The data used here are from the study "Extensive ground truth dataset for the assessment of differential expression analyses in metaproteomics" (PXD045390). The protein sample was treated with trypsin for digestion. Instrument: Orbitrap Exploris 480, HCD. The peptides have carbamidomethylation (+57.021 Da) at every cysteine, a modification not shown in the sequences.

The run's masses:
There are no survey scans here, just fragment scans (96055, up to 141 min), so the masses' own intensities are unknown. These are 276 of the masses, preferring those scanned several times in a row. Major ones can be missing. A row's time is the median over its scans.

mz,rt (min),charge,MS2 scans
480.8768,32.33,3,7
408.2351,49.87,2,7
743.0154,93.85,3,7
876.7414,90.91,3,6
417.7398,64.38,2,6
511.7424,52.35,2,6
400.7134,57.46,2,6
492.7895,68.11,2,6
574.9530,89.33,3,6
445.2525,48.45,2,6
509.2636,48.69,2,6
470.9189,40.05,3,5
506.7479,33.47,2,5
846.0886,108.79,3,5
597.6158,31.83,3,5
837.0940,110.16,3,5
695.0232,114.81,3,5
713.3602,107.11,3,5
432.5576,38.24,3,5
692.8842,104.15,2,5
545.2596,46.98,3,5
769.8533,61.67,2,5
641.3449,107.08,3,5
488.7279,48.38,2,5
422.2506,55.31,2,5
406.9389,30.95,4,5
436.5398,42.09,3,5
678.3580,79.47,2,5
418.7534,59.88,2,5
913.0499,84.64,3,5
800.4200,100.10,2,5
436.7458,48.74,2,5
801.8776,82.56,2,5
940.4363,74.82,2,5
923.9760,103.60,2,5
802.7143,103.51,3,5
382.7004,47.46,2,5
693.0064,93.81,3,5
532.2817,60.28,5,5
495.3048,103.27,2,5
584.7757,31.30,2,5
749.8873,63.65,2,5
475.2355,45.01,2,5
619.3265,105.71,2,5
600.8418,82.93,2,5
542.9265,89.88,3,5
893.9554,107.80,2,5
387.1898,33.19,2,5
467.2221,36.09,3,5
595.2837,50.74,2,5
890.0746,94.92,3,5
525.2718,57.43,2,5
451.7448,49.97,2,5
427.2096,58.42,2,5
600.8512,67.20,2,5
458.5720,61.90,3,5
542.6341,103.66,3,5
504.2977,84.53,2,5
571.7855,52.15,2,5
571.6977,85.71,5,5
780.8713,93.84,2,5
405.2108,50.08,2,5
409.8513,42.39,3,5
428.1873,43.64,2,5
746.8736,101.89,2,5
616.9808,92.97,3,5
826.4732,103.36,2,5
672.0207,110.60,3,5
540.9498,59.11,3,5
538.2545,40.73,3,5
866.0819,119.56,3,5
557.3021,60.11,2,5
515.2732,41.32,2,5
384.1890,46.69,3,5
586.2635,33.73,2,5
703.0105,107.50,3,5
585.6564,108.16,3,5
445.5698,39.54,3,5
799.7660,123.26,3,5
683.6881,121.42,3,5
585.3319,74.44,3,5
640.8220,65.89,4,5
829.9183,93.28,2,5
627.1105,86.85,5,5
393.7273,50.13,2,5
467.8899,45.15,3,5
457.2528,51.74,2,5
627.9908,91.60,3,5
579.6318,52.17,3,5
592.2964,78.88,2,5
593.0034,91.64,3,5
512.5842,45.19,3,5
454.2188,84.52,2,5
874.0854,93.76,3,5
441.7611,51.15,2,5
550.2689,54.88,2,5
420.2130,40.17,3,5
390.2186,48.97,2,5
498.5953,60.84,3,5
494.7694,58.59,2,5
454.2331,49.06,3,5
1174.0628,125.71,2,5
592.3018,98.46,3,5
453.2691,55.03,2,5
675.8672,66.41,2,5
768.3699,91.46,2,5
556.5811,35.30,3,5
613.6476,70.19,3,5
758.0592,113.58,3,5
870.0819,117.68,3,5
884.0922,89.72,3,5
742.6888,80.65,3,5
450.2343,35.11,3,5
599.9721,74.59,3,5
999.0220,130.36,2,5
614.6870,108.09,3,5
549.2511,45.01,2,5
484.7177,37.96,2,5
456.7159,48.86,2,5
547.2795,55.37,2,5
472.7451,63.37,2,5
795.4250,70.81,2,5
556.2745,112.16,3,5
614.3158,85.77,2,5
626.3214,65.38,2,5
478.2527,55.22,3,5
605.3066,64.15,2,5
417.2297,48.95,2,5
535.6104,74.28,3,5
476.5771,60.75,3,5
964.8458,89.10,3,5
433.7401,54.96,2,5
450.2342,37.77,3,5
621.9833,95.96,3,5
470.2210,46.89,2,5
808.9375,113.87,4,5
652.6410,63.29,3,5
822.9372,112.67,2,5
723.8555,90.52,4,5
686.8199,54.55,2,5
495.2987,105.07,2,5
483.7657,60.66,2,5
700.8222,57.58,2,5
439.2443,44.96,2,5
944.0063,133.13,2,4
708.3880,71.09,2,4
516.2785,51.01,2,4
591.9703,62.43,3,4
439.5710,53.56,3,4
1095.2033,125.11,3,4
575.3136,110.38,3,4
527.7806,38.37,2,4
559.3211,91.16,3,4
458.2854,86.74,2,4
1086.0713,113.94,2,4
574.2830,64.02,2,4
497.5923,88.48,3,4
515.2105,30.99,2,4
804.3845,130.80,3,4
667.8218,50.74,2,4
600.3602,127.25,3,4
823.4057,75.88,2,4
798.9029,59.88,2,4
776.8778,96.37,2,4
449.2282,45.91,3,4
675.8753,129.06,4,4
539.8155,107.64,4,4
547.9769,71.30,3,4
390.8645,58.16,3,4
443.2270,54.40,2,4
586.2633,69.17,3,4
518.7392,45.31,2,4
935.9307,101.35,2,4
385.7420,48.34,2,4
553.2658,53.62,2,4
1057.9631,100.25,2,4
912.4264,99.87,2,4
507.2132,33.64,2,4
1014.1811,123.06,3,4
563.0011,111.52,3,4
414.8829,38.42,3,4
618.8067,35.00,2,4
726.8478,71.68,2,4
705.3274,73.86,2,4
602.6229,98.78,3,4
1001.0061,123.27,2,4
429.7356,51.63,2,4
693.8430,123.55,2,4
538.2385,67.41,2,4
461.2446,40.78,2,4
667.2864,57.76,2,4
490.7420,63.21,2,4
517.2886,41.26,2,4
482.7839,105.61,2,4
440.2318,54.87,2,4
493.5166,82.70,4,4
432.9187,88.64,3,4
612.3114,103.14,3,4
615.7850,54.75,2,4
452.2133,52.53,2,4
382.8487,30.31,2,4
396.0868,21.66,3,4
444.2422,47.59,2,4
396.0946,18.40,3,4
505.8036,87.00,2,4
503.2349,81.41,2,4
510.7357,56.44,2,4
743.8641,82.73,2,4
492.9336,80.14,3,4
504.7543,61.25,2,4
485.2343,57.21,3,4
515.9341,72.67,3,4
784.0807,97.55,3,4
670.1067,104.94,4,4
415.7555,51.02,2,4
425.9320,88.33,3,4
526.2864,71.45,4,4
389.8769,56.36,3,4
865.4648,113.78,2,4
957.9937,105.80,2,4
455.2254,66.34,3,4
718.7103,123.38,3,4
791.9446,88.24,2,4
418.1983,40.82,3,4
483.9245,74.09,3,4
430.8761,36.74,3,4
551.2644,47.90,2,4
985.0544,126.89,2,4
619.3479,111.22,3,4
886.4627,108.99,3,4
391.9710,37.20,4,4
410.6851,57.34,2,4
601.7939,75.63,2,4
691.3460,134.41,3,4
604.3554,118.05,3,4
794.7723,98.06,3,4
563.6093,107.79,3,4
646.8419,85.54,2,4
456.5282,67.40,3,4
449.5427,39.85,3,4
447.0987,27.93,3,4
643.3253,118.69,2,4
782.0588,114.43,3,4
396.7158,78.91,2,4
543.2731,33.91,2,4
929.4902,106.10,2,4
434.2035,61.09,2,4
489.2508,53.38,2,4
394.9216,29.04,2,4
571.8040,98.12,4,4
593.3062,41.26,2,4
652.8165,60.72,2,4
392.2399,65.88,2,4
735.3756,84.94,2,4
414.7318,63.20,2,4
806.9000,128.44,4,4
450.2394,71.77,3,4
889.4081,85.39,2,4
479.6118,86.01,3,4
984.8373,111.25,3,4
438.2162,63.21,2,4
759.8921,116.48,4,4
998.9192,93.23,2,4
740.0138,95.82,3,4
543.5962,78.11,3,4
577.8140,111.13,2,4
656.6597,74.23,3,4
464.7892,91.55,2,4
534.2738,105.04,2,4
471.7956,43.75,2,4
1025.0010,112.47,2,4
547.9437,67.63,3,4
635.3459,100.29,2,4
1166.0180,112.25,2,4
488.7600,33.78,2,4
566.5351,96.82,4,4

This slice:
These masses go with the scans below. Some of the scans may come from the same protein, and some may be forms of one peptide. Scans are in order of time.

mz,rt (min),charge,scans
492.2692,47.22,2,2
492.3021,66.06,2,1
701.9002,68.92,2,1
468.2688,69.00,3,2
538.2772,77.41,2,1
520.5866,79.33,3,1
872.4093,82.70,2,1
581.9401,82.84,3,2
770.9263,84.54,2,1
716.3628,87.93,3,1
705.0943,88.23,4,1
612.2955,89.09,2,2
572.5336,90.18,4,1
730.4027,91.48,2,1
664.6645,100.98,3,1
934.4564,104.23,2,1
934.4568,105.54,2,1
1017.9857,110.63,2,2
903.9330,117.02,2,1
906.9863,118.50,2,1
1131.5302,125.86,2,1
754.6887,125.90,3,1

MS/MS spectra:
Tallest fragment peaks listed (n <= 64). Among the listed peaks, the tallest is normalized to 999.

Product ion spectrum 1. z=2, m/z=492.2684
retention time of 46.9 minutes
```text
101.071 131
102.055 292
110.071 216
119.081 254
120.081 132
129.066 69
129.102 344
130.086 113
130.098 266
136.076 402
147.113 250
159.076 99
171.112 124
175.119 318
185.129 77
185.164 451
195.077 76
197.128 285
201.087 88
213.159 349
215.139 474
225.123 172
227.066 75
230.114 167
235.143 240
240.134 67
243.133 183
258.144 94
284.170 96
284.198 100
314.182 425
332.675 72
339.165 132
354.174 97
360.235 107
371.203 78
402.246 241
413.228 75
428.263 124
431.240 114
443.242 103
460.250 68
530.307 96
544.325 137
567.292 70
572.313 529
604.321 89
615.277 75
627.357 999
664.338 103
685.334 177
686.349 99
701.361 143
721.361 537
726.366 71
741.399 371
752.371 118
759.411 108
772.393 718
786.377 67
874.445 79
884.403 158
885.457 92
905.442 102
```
Hits:
  ELNPQGGIR: 0.90
Source protein: Ribosomal RNA large subunit methyltransferase J (rlmJ, Q1MIX4, Rhizobium johnstonii)
Peak assignments:
immonium Q	101.071
a1	102.055
y1	175.119
a2	215.139
b2-H2O	225.123
b2	243.133
y6++	314.182
b3-H2O	339.165
y7++	371.203
y4	402.246
y5	530.307
y6	627.357
y7	741.399
Further peaks fit a co-eluting peptide: TQEDEDSQLFHK (3+), giving y1 147.113, b2 230.114, y2 284.170, y3 431.240, y4 544.325, y6 759.411, y7 874.445

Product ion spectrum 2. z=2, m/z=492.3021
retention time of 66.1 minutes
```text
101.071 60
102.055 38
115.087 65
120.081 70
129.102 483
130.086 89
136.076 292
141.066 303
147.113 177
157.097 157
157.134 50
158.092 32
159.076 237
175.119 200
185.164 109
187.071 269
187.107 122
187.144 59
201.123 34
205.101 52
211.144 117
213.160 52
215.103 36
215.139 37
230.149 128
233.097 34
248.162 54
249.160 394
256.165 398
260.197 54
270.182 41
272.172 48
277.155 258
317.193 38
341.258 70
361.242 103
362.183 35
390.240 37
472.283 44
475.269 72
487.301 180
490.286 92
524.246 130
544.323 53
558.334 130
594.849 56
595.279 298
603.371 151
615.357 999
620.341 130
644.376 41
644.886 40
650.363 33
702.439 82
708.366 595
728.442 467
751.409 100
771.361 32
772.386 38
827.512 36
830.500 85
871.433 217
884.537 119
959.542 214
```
Hits:
  VGVIGAGIAAR: 0.99
Source protein: GFO/IDH/MocA oxidoreductase protein (pRL90296, Q1M8E6, Rhizobium johnstonii)
Peak assignments:
a2	129.102
b2	157.097
y1-NH3	158.092
y1	175.119
b3	256.165
internal GVI	270.182
y3	317.193
y5	487.301
y6	558.334
y7	615.357
y8	728.442
y9	827.512
y10	884.537
Further peaks fit a co-eluting peptide: ADVTKEQVLETLK (3+), giving y1 147.113, b2 187.071, y2 260.197, y3 361.242, y4 490.286, y5 603.371, y6 702.439, b7 772.386, y7 830.500, y8 959.542

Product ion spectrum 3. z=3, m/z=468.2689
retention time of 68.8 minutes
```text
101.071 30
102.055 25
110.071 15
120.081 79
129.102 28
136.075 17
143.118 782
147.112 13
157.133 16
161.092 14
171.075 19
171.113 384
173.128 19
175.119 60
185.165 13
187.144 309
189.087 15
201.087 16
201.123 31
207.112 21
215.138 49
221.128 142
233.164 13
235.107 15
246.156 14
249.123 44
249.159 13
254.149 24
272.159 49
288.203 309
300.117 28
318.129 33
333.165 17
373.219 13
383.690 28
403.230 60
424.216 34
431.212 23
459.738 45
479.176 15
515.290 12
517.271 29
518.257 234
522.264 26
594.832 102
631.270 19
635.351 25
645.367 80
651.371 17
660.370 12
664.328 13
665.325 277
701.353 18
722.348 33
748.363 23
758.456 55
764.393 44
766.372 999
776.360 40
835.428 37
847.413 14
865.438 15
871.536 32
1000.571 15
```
Hits:
  TLSTELIKDNIR: 0.98
Source protein: Short-chain dehydrogenase/reductase (RL3791, Q1MCP9, Rhizobium johnstonii)
Peak assignments:
immonium E	102.055
y1	175.119
a2	187.144
b2	215.138
y2	288.203
internal STE-H2O	300.117
internal STE	318.129
internal LSTE	431.212
y4	517.271
y10++	594.832
y5	645.367
y11++	651.371
y6	758.456
y7	871.536
y8	1000.571

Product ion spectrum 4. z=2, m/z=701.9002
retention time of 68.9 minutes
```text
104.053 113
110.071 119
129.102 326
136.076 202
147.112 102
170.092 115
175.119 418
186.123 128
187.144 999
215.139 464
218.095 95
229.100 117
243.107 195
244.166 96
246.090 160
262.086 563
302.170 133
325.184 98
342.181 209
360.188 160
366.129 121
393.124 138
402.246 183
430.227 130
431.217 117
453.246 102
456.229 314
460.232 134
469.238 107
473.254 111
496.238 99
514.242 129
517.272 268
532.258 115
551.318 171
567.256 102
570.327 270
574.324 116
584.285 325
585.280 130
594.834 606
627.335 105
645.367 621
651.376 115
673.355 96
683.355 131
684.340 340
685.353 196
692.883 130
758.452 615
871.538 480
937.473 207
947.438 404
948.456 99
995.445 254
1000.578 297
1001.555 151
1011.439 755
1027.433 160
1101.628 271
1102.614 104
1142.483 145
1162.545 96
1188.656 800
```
Same neutral mass as scan 3, at another charge and at about the same time. Shared peaks include that scan's y1, y4, y5, y6, y7, y8, y10++ and y11++.
Hits:
  TLSTELIKDNIR: 0.99
Source protein: Short-chain dehydrogenase/reductase (RL3791, Q1MCP9, Rhizobium johnstonii)
Peak assignments:
y1	175.119
a2	187.144
b2	215.139
b3	302.170
y3	402.246
internal LSTE	431.217
y4	517.272
b5	532.258
y9++	551.318
y10++	594.834
b6-H2O	627.335
y5	645.367
y11++	651.376
y6	758.452
y7	871.538
y8	1000.578
b9	1001.555
y9	1101.628
y10	1188.656
Further peaks fit a co-eluting peptide: NM[Oxidation]MPSGM[Oxidation]YPGMR (2+), giving b2 262.086, b3 393.124, y4 460.232, y9 1011.439, y10 1142.483

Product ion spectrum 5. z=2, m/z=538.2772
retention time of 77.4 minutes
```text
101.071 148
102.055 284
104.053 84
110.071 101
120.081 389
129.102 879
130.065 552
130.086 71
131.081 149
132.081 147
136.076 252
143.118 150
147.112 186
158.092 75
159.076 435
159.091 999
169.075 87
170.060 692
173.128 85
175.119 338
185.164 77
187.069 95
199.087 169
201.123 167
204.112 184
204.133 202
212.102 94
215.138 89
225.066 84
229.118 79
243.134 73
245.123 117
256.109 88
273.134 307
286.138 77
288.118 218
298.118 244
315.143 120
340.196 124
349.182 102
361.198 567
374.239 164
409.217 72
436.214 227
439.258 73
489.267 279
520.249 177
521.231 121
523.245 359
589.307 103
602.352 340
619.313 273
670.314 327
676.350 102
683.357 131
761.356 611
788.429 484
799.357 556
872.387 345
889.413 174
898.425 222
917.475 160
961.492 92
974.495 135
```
Hits:
  TGEWIDGIGK: 0.50
  TGEWLDGIGK: 0.50
The sequence fits with Ile and with Leu.
Source protein: Ribosomal RNA large subunit methyltransferase J (rlmJ, Q1MIX4, Rhizobium johnstonii)
Peak assignments for the leading candidate:
immonium E	102.055
y1-H2O	129.102
y1-NH3	130.086
a2	131.081
y1	147.112
b2	159.076
immonium W	159.091
y2	204.133
internal IDG	286.138
b3	288.118
y4	374.239
y5	489.267
y6	602.352
y7	788.429
y8	917.475
y9	974.495
Further peaks fit a co-eluting peptide: NWQELIKPNKVEFSSSSR (4+), giving y1 175.119, y3 349.182, y4 436.214, y5 523.245, y6 670.314, y7 799.357, y8 898.425

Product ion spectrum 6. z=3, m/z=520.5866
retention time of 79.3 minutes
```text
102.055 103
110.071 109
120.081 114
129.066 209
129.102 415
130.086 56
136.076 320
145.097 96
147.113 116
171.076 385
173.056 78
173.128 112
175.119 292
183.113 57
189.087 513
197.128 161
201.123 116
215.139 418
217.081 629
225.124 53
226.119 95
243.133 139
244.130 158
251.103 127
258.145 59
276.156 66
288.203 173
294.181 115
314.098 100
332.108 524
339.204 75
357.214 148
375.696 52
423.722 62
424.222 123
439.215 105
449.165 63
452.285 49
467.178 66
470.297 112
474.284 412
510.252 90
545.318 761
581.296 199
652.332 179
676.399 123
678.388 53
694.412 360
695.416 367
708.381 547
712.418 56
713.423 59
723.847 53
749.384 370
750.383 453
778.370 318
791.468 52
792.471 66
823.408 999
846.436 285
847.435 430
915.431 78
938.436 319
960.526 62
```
Hits:
  LSAMELHPEDYVR: 0.75
Source protein: Ribosomal RNA large subunit methyltransferase J (rlmJ, Q1MIX4, Rhizobium johnstonii), if the peptide is right
Peak assignments:
immonium E	102.055
immonium H	110.071
immonium Y	136.076
a2	173.128
y1	175.119
b2-H2O	183.113
b2	201.123
y6	778.370
y7	915.431
Further peaks fit a co-eluting peptide: ELLDKLPPAAAYEK (3+), giving y1 147.113, b2 243.133, y2 276.156, y3 439.215, y4 510.252, y5 581.296, y6 652.332, y7 749.384, y8 846.436

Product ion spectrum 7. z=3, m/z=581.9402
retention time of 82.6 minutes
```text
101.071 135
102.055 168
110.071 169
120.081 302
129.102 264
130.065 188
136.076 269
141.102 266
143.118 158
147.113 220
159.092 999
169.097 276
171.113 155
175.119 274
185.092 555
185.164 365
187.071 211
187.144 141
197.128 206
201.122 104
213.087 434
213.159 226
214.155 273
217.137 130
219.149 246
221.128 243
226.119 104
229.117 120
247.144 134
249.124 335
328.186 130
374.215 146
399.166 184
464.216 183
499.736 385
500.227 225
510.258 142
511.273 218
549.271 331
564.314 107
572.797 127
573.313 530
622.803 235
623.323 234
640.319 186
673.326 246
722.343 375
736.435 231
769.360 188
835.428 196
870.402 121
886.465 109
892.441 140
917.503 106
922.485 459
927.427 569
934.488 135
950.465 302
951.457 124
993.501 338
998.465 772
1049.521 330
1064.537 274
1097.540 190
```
Hits:
  DPWTFVAGTEEHQAR: 0.99
Source protein: GFO/IDH/MocA oxidoreductase protein (pRL90296, Q1M8E6, Rhizobium johnstonii)
Peak assignments:
immonium Q	101.071
immonium E	102.055
immonium H	110.071
immonium F	120.081
internal VA-CO	143.118
immonium W	159.092
internal VA	171.113
y1	175.119
a2	185.092
b2	213.087
internal FV-CO	219.149
internal TF-CO	221.128
internal FV	247.144
internal TF	249.124
y3	374.215
b3	399.166
y8++	464.216
y9++	499.736
y4	511.273
y10++	549.271
y11++	622.803
y5	640.319
y12++	673.326
y6	769.360
y7	870.402
y8	927.427
y9	998.465
y10	1097.540

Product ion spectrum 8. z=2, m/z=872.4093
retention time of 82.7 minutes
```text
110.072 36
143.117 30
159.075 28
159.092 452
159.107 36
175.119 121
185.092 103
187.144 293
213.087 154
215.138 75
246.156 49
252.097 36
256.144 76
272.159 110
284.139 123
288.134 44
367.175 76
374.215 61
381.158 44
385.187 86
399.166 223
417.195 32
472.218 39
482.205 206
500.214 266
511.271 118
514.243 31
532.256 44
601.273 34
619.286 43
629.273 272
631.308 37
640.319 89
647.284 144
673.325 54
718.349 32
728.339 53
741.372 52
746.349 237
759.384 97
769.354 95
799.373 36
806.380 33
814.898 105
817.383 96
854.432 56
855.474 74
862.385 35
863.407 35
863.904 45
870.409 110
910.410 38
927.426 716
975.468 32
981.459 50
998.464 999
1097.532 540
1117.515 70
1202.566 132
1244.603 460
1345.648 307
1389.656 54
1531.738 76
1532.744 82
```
Same neutral mass as scan 7, at another charge and at about the same time. Shared peaks include scan 7's y4, y5, y6, y7, y8, y9, y10 and y12++.
Hits:
  DPWTFVAGTEEHQAR: 0.99
Source protein: GFO/IDH/MocA oxidoreductase protein (pRL90296, Q1M8E6, Rhizobium johnstonii)
Peak assignments:
immonium H	110.072
internal GT	159.075
immonium W	159.092
y1	175.119
a2	185.092
b2	213.087
y2	246.156
internal PW-CO	256.144
internal PW	284.139
internal WT	288.134
internal PWT-H2O	367.175
y3	374.215
b3-H2O	381.158
internal PWT	385.187
b3	399.166
a4	472.218
b4-H2O	482.205
b4	500.214
y4	511.271
internal PWTF	532.256
a5	619.286
b5-H2O	629.273
y5	640.319
b5	647.284
y12++	673.325
b6-H2O	728.339
b6	746.349
y6	769.354
b7-H2O	799.373
y14-NH3++	806.380
y14++	814.898
b7	817.383
precursor-H2O++	863.407
precursor-NH3++	863.904
y7	870.409
y8-NH3	910.410
y8	927.426
b9	975.468
y9	998.464
y10	1097.532
y11	1244.603
y12	1345.648
y13	1531.738
y13 13C	1532.744

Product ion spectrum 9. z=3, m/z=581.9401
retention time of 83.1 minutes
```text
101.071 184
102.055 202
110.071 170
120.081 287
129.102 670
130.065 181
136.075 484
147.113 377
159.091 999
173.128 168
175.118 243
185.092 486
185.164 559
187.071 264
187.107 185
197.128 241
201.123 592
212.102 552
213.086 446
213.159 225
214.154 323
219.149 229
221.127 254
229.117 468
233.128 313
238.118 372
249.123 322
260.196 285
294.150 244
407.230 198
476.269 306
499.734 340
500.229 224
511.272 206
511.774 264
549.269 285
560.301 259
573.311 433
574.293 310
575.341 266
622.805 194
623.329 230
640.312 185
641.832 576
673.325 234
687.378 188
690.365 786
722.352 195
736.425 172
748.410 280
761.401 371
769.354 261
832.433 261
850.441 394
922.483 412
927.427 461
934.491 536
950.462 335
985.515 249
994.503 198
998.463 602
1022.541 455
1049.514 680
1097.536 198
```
The same precursor as scan 7 and at about the same time. The peaks in common include scan 7's y6, y8, y9, y9++, y10, y10++, y11++ and y12++.
Hits:
  DPWTFVAGTEEHQAR: 0.99
Source protein: GFO/IDH/MocA oxidoreductase protein (pRL90296, Q1M8E6, Rhizobium johnstonii)
Peak assignments:
immonium Q	101.071
immonium E	102.055
immonium H	110.071
immonium F	120.081
immonium W	159.091
y1	175.118
a2	185.092
b2	213.086
y9++	499.734
y4	511.272
y10++	549.269
y11++	622.805
y5	640.312
y12++	673.325
y6	769.354
y8	927.427
y9	998.463
y10	1097.536

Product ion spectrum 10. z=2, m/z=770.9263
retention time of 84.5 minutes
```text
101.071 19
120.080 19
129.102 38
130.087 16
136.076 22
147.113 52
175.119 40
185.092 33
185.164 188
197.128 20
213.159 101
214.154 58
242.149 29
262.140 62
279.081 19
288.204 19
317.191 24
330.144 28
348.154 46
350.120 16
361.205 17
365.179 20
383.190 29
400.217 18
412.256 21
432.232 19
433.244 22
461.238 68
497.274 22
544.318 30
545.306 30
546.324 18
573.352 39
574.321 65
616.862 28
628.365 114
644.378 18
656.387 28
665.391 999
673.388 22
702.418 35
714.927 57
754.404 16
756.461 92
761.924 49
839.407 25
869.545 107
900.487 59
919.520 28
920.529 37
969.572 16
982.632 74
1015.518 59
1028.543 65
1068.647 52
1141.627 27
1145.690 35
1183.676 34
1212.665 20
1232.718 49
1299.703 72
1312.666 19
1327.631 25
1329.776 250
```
Hits:
  QISALQQQVLDAAR: 0.85
Source protein: Transmembrane protein (pRL120727, Q1M390, Rhizobium johnstonii)
Peak assignments:
a1	101.071
y1	175.119
a2	214.154
b2	242.149
y3	317.191
b4-NH3	383.190
b4	400.217
y5	545.306
precursor-H2O++	761.924
y8	900.487
y9	1028.543
y10	1141.627
y11	1212.665
y12	1299.703
Further peaks fit a co-eluting peptide: IVPSYLLKPVAVDK (2+), giving y1 147.113, b2 213.159, y2 262.140, y3 361.205, y6 628.365, b6 673.388, y7 756.461, y8 869.545, y9 982.632, y10 1145.690, y11 1232.718, y12 1329.776

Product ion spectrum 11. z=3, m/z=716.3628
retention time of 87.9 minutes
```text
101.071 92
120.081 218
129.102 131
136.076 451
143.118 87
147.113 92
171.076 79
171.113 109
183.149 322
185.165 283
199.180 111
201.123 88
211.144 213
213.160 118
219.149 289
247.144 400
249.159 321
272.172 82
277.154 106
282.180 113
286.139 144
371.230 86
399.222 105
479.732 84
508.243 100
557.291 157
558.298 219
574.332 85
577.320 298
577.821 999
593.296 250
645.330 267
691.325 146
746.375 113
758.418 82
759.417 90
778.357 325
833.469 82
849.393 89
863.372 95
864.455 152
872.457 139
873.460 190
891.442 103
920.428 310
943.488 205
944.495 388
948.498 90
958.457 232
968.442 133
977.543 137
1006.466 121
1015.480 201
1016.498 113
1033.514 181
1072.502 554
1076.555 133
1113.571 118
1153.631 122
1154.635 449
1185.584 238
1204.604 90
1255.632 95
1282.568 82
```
Hits:
  VLDTHAGIGLYDLSSEEAQK isolated at M+1: 0.90
Source protein: Ribosomal RNA large subunit methyltransferase J (rlmJ, Q1MIX4, Rhizobium johnstonii)
Peak assignments:
immonium Q	101.071
y1-H2O	129.102
immonium Y	136.076
y1	147.113
a2	185.165
b2	213.160
y6	691.325
y14-H2O++	746.375
y7	778.357
b9	864.455
y8	891.442
y18-H2O++	958.457
b10	977.543
y9	1006.466
y19-NH3++	1015.480
b12	1255.632

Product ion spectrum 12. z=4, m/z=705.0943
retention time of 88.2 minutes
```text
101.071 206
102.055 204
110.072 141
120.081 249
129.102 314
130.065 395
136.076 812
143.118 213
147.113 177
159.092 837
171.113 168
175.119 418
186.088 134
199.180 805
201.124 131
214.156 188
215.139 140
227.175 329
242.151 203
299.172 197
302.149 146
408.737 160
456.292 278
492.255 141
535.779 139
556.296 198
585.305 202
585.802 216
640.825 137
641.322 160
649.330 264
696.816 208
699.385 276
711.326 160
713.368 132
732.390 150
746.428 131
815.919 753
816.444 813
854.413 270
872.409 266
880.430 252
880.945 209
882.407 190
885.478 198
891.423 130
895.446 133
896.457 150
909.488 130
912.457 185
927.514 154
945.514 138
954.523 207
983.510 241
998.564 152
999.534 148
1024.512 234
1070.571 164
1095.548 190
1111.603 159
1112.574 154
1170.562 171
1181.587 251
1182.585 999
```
Hits:
  QLTAETGGNWEGYLQSVANEHAASKR: 0.90
Source protein: Short-chain dehydrogenase/reductase (RL3791, Q1MCP9, Rhizobium johnstonii)
Peak assignments:
a1	101.071
immonium E	102.055
immonium H	110.072
immonium Y	136.076
immonium W	159.092
y1	175.119
a2	214.156
b2	242.151
y9++	492.255
y11++	585.305
y11++ 13C	585.802
y12-NH3++	640.825
y12-NH3++ 13C	641.322
y12++	649.330
y15++	815.919
b9-H2O	854.413
b9	872.409
y16++	880.430
y8-NH3	895.446
y8	912.457
y9	983.510

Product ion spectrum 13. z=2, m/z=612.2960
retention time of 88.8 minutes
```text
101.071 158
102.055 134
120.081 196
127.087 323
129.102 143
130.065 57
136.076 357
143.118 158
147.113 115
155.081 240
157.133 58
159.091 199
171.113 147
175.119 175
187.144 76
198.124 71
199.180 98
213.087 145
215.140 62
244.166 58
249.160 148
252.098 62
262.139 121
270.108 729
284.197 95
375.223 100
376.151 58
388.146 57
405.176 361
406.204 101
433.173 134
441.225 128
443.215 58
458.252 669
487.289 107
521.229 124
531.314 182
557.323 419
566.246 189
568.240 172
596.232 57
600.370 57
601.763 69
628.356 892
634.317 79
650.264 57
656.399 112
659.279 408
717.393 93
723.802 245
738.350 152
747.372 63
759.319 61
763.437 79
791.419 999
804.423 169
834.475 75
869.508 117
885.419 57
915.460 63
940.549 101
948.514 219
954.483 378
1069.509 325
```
Hits:
  GPDYYAVPWR: 0.99
Source protein: GFO/IDH/MocA oxidoreductase protein (pRL90296, Q1M8E6, Rhizobium johnstonii)
Peak assignments:
a2	127.087
immonium Y	136.076
internal AV-CO	143.118
b2	155.081
immonium W	159.091
internal AV	171.113
y1	175.119
internal PD	213.087
b3-H2O	252.098
b3	270.108
internal PDY	376.151
a4	405.176
b4	433.173
y3-NH3	441.225
y3	458.252
y4	557.323
a5	568.240
b5	596.232
y5	628.356
y6	791.419
y7	954.483
y8	1069.509
Further peaks fit a co-eluting peptide: TLDRDHFMDADEAQSWGVIDK (4+), giving y1 147.113, b2 215.140, y2 262.139, y3 375.223, y5 531.314, y6 717.393, b6 738.350, y7 804.423, b7 885.419

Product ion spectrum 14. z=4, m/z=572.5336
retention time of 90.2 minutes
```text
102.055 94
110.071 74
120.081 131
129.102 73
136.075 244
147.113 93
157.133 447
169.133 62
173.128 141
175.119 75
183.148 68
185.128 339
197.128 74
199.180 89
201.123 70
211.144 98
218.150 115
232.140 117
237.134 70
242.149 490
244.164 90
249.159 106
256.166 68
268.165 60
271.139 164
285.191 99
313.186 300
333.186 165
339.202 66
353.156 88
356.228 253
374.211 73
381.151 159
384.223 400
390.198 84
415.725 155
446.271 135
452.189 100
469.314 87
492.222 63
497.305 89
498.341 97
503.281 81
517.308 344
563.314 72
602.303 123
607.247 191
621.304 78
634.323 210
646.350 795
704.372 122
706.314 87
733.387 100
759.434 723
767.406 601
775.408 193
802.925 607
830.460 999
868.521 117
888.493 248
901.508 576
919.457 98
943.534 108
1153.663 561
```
Hits:
  HVICEKPLFGSIAEVDEMGR: 0.80
Source protein: GFO/IDH/MocA oxidoreductase protein (pRL90296, Q1M8E6, Rhizobium johnstonii), if the peptide is right
Peak assignments:
immonium E	102.055
immonium H	110.071
immonium F	120.081
y1	175.119
y2	232.140
b2	237.134
y4	492.222
y5	607.247
y6	706.314
Further peaks fit a co-eluting peptide: LAGEGHPIIPVMLGDAK (3+), giving y1 147.113, b2 185.128, y2 218.150, b3 242.149, y4 390.198, y5 503.281, y6 634.323, y7 733.387, b8 775.408, b9 888.493, y11 1153.663

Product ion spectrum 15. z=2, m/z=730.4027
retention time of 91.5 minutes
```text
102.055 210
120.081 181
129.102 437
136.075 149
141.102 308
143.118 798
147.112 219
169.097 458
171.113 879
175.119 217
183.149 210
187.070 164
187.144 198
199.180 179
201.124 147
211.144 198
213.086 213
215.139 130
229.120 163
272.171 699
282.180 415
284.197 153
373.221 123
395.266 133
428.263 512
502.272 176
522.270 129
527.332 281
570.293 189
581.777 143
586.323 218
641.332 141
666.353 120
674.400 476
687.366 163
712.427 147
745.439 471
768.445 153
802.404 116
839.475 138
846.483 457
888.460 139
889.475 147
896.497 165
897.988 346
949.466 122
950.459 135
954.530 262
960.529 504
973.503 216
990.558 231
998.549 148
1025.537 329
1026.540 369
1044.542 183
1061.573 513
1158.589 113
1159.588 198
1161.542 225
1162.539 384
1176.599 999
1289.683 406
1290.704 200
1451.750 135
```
Hits:
  AVIDTNTAFVGVPR: 0.99
Source protein: Transmembrane protein (pRL120727, Q1M390, Rhizobium johnstonii)
Peak assignments:
immonium F	120.081
a2	143.118
b2	171.113
y1	175.119
internal ID-CO	201.124
internal ID	229.120
y2	272.171
b3	284.197
y7++	373.221
y4	428.263
y5	527.332
y6	674.400
y7	745.439
y8	846.483
y9	960.529
y10-NH3	1044.542
y10	1061.573
y11-H2O	1158.589
y11	1176.599
y12	1289.683
Further peaks fit a co-eluting peptide: GRDVIGLGAGEPDFDTPDNIK (3+), giving y1 147.112, y5 586.323, y6 687.366, b9 839.475, b10 896.497, y8 949.466, b11 1025.537, y10 1161.542

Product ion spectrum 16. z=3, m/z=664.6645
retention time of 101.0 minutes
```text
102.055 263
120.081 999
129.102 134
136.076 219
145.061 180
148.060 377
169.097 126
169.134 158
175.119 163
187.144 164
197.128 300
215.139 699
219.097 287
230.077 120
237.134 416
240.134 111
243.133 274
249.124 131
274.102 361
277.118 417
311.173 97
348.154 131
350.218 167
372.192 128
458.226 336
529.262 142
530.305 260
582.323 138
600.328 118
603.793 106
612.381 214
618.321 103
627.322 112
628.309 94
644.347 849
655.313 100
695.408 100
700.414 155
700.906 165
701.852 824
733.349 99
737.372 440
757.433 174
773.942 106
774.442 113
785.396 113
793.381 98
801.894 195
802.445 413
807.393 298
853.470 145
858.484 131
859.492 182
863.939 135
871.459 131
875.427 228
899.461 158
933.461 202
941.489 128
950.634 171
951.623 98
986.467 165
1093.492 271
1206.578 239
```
Hits:
  ELFEAPVLCSLDEERGK: 0.99
Source protein: GFO/IDH/MocA oxidoreductase protein (pRL90296, Q1M8E6, Rhizobium johnstonii)
Peak assignments:
a1	102.055
immonium F	120.081
y1-H2O	129.102
a2	215.139
b2	243.133
internal FEA	348.154
b3-H2O	372.192
y8-H2O++	458.226
y10++	603.793
y5	618.321
y12++	701.852
y6	733.349
y13++	737.372
y14-NH3++	793.381
y14++	801.894
y15++	875.427
y8	933.461
y9	1093.492
y10	1206.578
Further peaks fit a co-eluting peptide: VHIYDLSQDRIESGLATINGNLAR (4+), giving y1 175.119, b2 237.134, b3 350.218, y5 530.305, b5 628.309, y6 644.347, y7 757.433, y8 858.484

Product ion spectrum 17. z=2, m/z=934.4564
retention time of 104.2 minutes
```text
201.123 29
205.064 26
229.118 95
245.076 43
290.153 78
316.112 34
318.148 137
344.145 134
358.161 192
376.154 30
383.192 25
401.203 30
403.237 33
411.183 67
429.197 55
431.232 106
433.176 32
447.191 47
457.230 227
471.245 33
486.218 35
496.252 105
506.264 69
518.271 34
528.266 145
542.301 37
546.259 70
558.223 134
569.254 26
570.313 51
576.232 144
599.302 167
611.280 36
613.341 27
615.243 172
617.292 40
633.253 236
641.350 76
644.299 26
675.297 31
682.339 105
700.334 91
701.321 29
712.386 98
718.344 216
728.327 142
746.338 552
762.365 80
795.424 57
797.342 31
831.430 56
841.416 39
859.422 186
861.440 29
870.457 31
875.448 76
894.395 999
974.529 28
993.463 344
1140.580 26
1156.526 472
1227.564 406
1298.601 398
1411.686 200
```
Hits:
  IDEVLAAYVPGEDGYTR: 0.99
Source protein: GFO/IDH/MocA oxidoreductase protein (pRL90296, Q1M8E6, Rhizobium johnstonii)
Peak assignments:
a2	201.123
b2	229.118
internal DE	245.076
internal DEV	344.145
b3	358.161
internal VPGE	383.192
internal AYVP	431.232
b4	457.230
y4	496.252
b5	570.313
y5	611.280
b6	641.350
b7	712.386
y7	797.342
b8	875.448
y8	894.395
y9	993.463
y10	1156.526
y11	1227.564
y12	1298.601
y13	1411.686

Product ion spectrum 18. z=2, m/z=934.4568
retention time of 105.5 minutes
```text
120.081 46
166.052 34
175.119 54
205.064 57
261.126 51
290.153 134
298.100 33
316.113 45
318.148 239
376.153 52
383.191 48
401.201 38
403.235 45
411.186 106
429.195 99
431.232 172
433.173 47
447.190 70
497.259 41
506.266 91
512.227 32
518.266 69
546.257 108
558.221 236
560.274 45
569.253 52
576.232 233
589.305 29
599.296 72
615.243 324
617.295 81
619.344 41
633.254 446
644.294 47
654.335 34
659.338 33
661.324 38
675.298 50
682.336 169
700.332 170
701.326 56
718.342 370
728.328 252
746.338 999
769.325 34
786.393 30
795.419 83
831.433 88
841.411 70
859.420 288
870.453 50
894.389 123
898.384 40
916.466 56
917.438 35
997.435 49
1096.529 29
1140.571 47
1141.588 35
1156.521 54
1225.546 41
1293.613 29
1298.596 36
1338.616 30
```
The same precursor as scan 17. The peaks in common include that scan's y8, y10 and y12.
Hits:
  IDEVLAAYVPGEDGYTR: 0.90
Source protein: GFO/IDH/MocA oxidoreductase protein (pRL90296, Q1M8E6, Rhizobium johnstonii)
Peak assignments:
y1	175.119
y8	894.389
y10	1156.521
y12	1298.596

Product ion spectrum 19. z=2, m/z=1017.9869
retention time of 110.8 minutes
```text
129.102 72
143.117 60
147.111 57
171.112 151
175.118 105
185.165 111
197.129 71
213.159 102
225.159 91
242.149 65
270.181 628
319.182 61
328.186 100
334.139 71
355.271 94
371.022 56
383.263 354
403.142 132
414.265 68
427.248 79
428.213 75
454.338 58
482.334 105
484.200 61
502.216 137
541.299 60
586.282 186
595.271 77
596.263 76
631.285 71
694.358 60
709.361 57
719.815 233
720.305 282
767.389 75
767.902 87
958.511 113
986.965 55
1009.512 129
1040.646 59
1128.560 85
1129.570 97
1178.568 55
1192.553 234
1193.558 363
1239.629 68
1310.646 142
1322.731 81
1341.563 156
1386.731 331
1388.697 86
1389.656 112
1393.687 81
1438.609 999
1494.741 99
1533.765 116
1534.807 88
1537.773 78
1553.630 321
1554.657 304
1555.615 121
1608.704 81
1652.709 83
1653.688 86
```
Hits:
  GIVLVDPPFEEEDEYQR: 0.90
Source protein: Ribosomal RNA large subunit methyltransferase J (rlmJ, Q1MIX4, Rhizobium johnstonii)
Peak assignments:
a2	143.117
b2	171.112
y1	175.118
b3	270.181
internal LVD	328.186
a4	355.271
b4	383.263
a5	454.338
b5	482.334
y11++	719.815
y10	1341.563
y11	1438.609
y12	1553.630
y13	1652.709

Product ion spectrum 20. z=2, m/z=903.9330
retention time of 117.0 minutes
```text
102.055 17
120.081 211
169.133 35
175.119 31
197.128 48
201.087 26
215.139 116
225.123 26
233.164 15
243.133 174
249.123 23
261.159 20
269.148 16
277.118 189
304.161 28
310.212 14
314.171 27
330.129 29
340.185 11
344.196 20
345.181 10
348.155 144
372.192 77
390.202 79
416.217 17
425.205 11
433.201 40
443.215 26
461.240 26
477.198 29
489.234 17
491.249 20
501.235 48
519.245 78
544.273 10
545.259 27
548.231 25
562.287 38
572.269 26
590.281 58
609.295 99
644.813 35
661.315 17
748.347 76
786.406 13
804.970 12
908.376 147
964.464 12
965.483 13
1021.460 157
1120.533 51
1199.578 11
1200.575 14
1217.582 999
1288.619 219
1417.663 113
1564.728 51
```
Against scan 16, the neutral mass is about 185.12 Da lighter. The peaks in common include that scan's b2. Moved by the same mass: that scan's y5 to 433.201 (y3 here), y6 to 548.231 (y4 here), y8 to 748.347 (y6 here), y9 to 908.376 (y7 here), y10 to 1021.460 (y8 here).
Hits:
  ELFEAPVLCSLDEER: 0.99
Source protein: GFO/IDH/MocA oxidoreductase protein (pRL90296, Q1M8E6, Rhizobium johnstonii)
Peak assignments:
a1	102.055
immonium F	120.081
internal PV-CO	169.133
y1	175.119
internal PV	197.128
internal EA	201.087
a2	215.139
b2-H2O	225.123
internal LF-CO	233.164
b2	243.133
internal FE-CO	249.123
internal LF	261.159
internal FE	277.118
y2	304.161
internal PVL	310.212
internal FEA	348.155
b3-H2O	372.192
b3	390.202
y3	433.201
internal LFEA	461.240
a4	491.249
b4-H2O	501.235
b4	519.245
y4	548.231
a5	562.287
b5-H2O	572.269
b5	590.281
y10++	609.295
y11++	644.813
y5	661.315
y6	748.347
b7	786.406
y7	908.376
y8	1021.460
y9	1120.533
y10-H2O	1199.578
y10-H2O 13C	1200.575
y10	1217.582
y11	1288.619
y12	1417.663
y13	1564.728

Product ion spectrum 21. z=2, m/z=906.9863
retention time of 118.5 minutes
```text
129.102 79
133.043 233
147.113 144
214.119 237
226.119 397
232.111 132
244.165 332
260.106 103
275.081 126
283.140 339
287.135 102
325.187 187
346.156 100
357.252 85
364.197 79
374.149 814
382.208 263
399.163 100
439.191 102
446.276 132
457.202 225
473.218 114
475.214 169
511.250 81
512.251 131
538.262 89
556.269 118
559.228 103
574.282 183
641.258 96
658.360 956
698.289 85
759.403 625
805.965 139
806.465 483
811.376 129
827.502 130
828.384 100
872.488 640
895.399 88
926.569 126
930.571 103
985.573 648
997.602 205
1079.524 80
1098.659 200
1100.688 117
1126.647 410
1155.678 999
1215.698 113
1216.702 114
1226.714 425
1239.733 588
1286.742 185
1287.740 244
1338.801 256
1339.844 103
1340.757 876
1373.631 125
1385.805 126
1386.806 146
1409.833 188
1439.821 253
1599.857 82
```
Hits:
  VNCVNAGLILTPDWIK: 0.99
Source protein: Short-chain dehydrogenase/reductase (RL3791, Q1MCP9, Rhizobium johnstonii)
Peak assignments:
y1-H2O	129.102
immonium C(cam)	133.043
y1	147.113
b2	214.119
internal CV-CO	232.111
internal CV	260.106
internal NC	275.081
a3	346.156
b3	374.149
internal PDW	399.163
y3	446.276
b4	473.218
internal PDWI	512.251
y5	658.360
b7-NH3	698.289
y6	759.403
b8-NH3	811.376
y7	872.488
y8	985.573
y9	1098.659
y10	1155.678
y11	1226.714
y12	1340.757
y13	1439.821
y14	1599.857
Further peaks fit a co-eluting peptide: STSGAAVIEAVNTALALPK (2+), giving y2 244.165, y3 357.252, b6 475.214, b7 574.282, y8 827.502, y9 926.569, y10 997.602, y11 1126.647, y12 1239.733, y13 1338.801, y14 1409.833

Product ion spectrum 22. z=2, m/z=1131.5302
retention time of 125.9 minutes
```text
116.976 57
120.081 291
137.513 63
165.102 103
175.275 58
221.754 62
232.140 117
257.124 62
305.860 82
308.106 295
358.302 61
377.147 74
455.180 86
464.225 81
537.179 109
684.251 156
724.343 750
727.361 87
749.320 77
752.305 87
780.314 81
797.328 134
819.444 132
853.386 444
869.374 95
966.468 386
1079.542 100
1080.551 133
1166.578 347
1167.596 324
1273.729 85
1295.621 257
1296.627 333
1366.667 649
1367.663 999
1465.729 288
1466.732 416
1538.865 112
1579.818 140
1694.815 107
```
Hits:
  FCFNDLVAESIIEPYTMGR: 0.99
Source protein: GFO/IDH/MocA oxidoreductase protein (pRL90296, Q1M8E6, Rhizobium johnstonii)
Peak assignments:
immonium F	120.081
y2	232.140
b2	308.106
internal FND	377.147
b3	455.180
y4	464.225
internal CFND	537.179
b5	684.251
y6	724.343
b6	797.328
y7	853.386
y8	966.468
y9	1079.542
y9 13C	1080.551
y10	1166.578
y11	1295.621
y11 13C	1296.627
y12	1366.667
y12 13C	1367.663
y13	1465.729
y13 13C	1466.732

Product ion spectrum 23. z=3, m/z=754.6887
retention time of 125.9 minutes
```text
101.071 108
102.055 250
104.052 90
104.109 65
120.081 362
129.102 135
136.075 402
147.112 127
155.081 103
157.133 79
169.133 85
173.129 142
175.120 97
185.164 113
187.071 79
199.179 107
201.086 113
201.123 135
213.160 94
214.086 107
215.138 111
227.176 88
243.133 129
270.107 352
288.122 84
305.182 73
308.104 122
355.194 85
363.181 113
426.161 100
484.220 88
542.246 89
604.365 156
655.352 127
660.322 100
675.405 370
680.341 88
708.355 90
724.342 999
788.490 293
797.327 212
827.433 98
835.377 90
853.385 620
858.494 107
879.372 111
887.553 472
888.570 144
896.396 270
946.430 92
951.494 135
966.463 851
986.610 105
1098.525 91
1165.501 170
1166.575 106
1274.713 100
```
The same neutral mass as scan 22, in a different charge state and at about the same time. Shared peaks include that scan's b2, b6, y6, y7, y8 and y10.
Hits:
  FCFNDLVAESIIEPYTMGR: 0.99
Source protein: GFO/IDH/MocA oxidoreductase protein (pRL90296, Q1M8E6, Rhizobium johnstonii)
Peak assignments:
immonium E	102.055
immonium M	104.052
immonium F	120.081
immonium Y	136.075
internal SI-CO	173.129
y1	175.120
internal LV-CO	185.164
internal II-CO	199.179
internal AE	201.086
internal SI	201.123
internal LV	213.160
internal IE-CO	215.138
internal II	227.176
internal IE	243.133
b2	308.104
y3	363.181
y6	724.342
b6	797.327
y7-H2O	835.377
y7	853.385
b7-NH3	879.372
b7	896.396
y8	966.463
b10-H2O	1165.501
y10	1166.575
Further peaks fit a co-eluting peptide: QADGAVLATYGETVVLATVVSAK (3+), giving y1 147.112, y3 305.182, y6 604.365, y7 675.405, y8 788.490, y9 887.553

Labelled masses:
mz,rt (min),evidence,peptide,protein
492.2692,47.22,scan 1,ELNPQGGIR,rlmJ
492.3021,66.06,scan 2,VGVIGAGIAAR,GFO/IDH/MocA oxidoreductase protein (Q1M8E6)
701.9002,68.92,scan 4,TLSTELIKDNIR,Short-chain dehydrogenase/reductase (Q1MCP9)
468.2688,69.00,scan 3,TLSTELIKDNIR,Short-chain dehydrogenase/reductase (Q1MCP9)
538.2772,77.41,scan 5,TGEWIDGIGK (I or L uncertain),rlmJ
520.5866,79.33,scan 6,LSAMELHPEDYVR (uncertain),"rlmJ, if the peptide is right"
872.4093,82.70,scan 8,DPWTFVAGTEEHQAR,GFO/IDH/MocA oxidoreductase protein (Q1M8E6)
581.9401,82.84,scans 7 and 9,DPWTFVAGTEEHQAR,GFO/IDH/MocA oxidoreductase protein (Q1M8E6)
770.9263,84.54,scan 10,QISALQQQVLDAAR,Transmembrane protein (Q1M390)
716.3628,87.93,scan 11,VLDTHAGIGLYDLSSEEAQK isolated at M+1,rlmJ
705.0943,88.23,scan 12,QLTAETGGNWEGYLQSVANEHAASKR,Short-chain dehydrogenase/reductase (Q1MCP9)
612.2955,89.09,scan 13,GPDYYAVPWR,GFO/IDH/MocA oxidoreductase protein (Q1M8E6)
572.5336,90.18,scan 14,HVICEKPLFGSIAEVDEMGR (uncertain),"GFO/IDH/MocA oxidoreductase protein (Q1M8E6), if the peptide is right"
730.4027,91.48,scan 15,AVIDTNTAFVGVPR,Transmembrane protein (Q1M390)
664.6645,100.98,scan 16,ELFEAPVLCSLDEERGK,GFO/IDH/MocA oxidoreductase protein (Q1M8E6)
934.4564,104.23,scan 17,IDEVLAAYVPGEDGYTR,GFO/IDH/MocA oxidoreductase protein (Q1M8E6)
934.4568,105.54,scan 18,IDEVLAAYVPGEDGYTR,GFO/IDH/MocA oxidoreductase protein (Q1M8E6)
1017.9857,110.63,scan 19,GIVLVDPPFEEEDEYQR,rlmJ
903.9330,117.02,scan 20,ELFEAPVLCSLDEER,GFO/IDH/MocA oxidoreductase protein (Q1M8E6)
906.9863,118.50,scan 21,VNCVNAGLILTPDWIK,Short-chain dehydrogenase/reductase (Q1MCP9)
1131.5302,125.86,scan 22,FCFNDLVAESIIEPYTMGR,GFO/IDH/MocA oxidoreductase protein (Q1M8E6)
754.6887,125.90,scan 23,FCFNDLVAESIIEPYTMGR,GFO/IDH/MocA oxidoreductase protein (Q1M8E6)

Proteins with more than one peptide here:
- Scans 1, 5, 11 and 19: 4 peptides of Ribosomal RNA large subunit methyltransferase J (rlmJ, Q1MIX4, Rhizobium johnstonii). These scans cover residues 37-66, 89-97 and 161-177 of its 289 residues. Scan 6 may belong here too.
- Scans 2, 7, 8, 9, 13, 16, 17, 18, 20, 22 and 23: 7 peptides of GFO/IDH/MocA oxidoreductase protein (pRL90296, Q1M8E6, Rhizobium johnstonii). These scans cover residues 7-17, 27-43, 160-169 and 247-297 of its 365 residues. Scan 14 may belong here too.
- Scans 3, 4, 12 and 21: 3 peptides of Short-chain dehydrogenase/reductase (RL3791, Q1MCP9, Rhizobium johnstonii). These scans cover residues 169-196 and 200-225 of its 262 residues.
- Scans 10 and 15: 2 peptides of Transmembrane protein (pRL120727, Q1M390, Rhizobium johnstonii). These scans cover residues 26-39 and 55-68 of its 135 residues.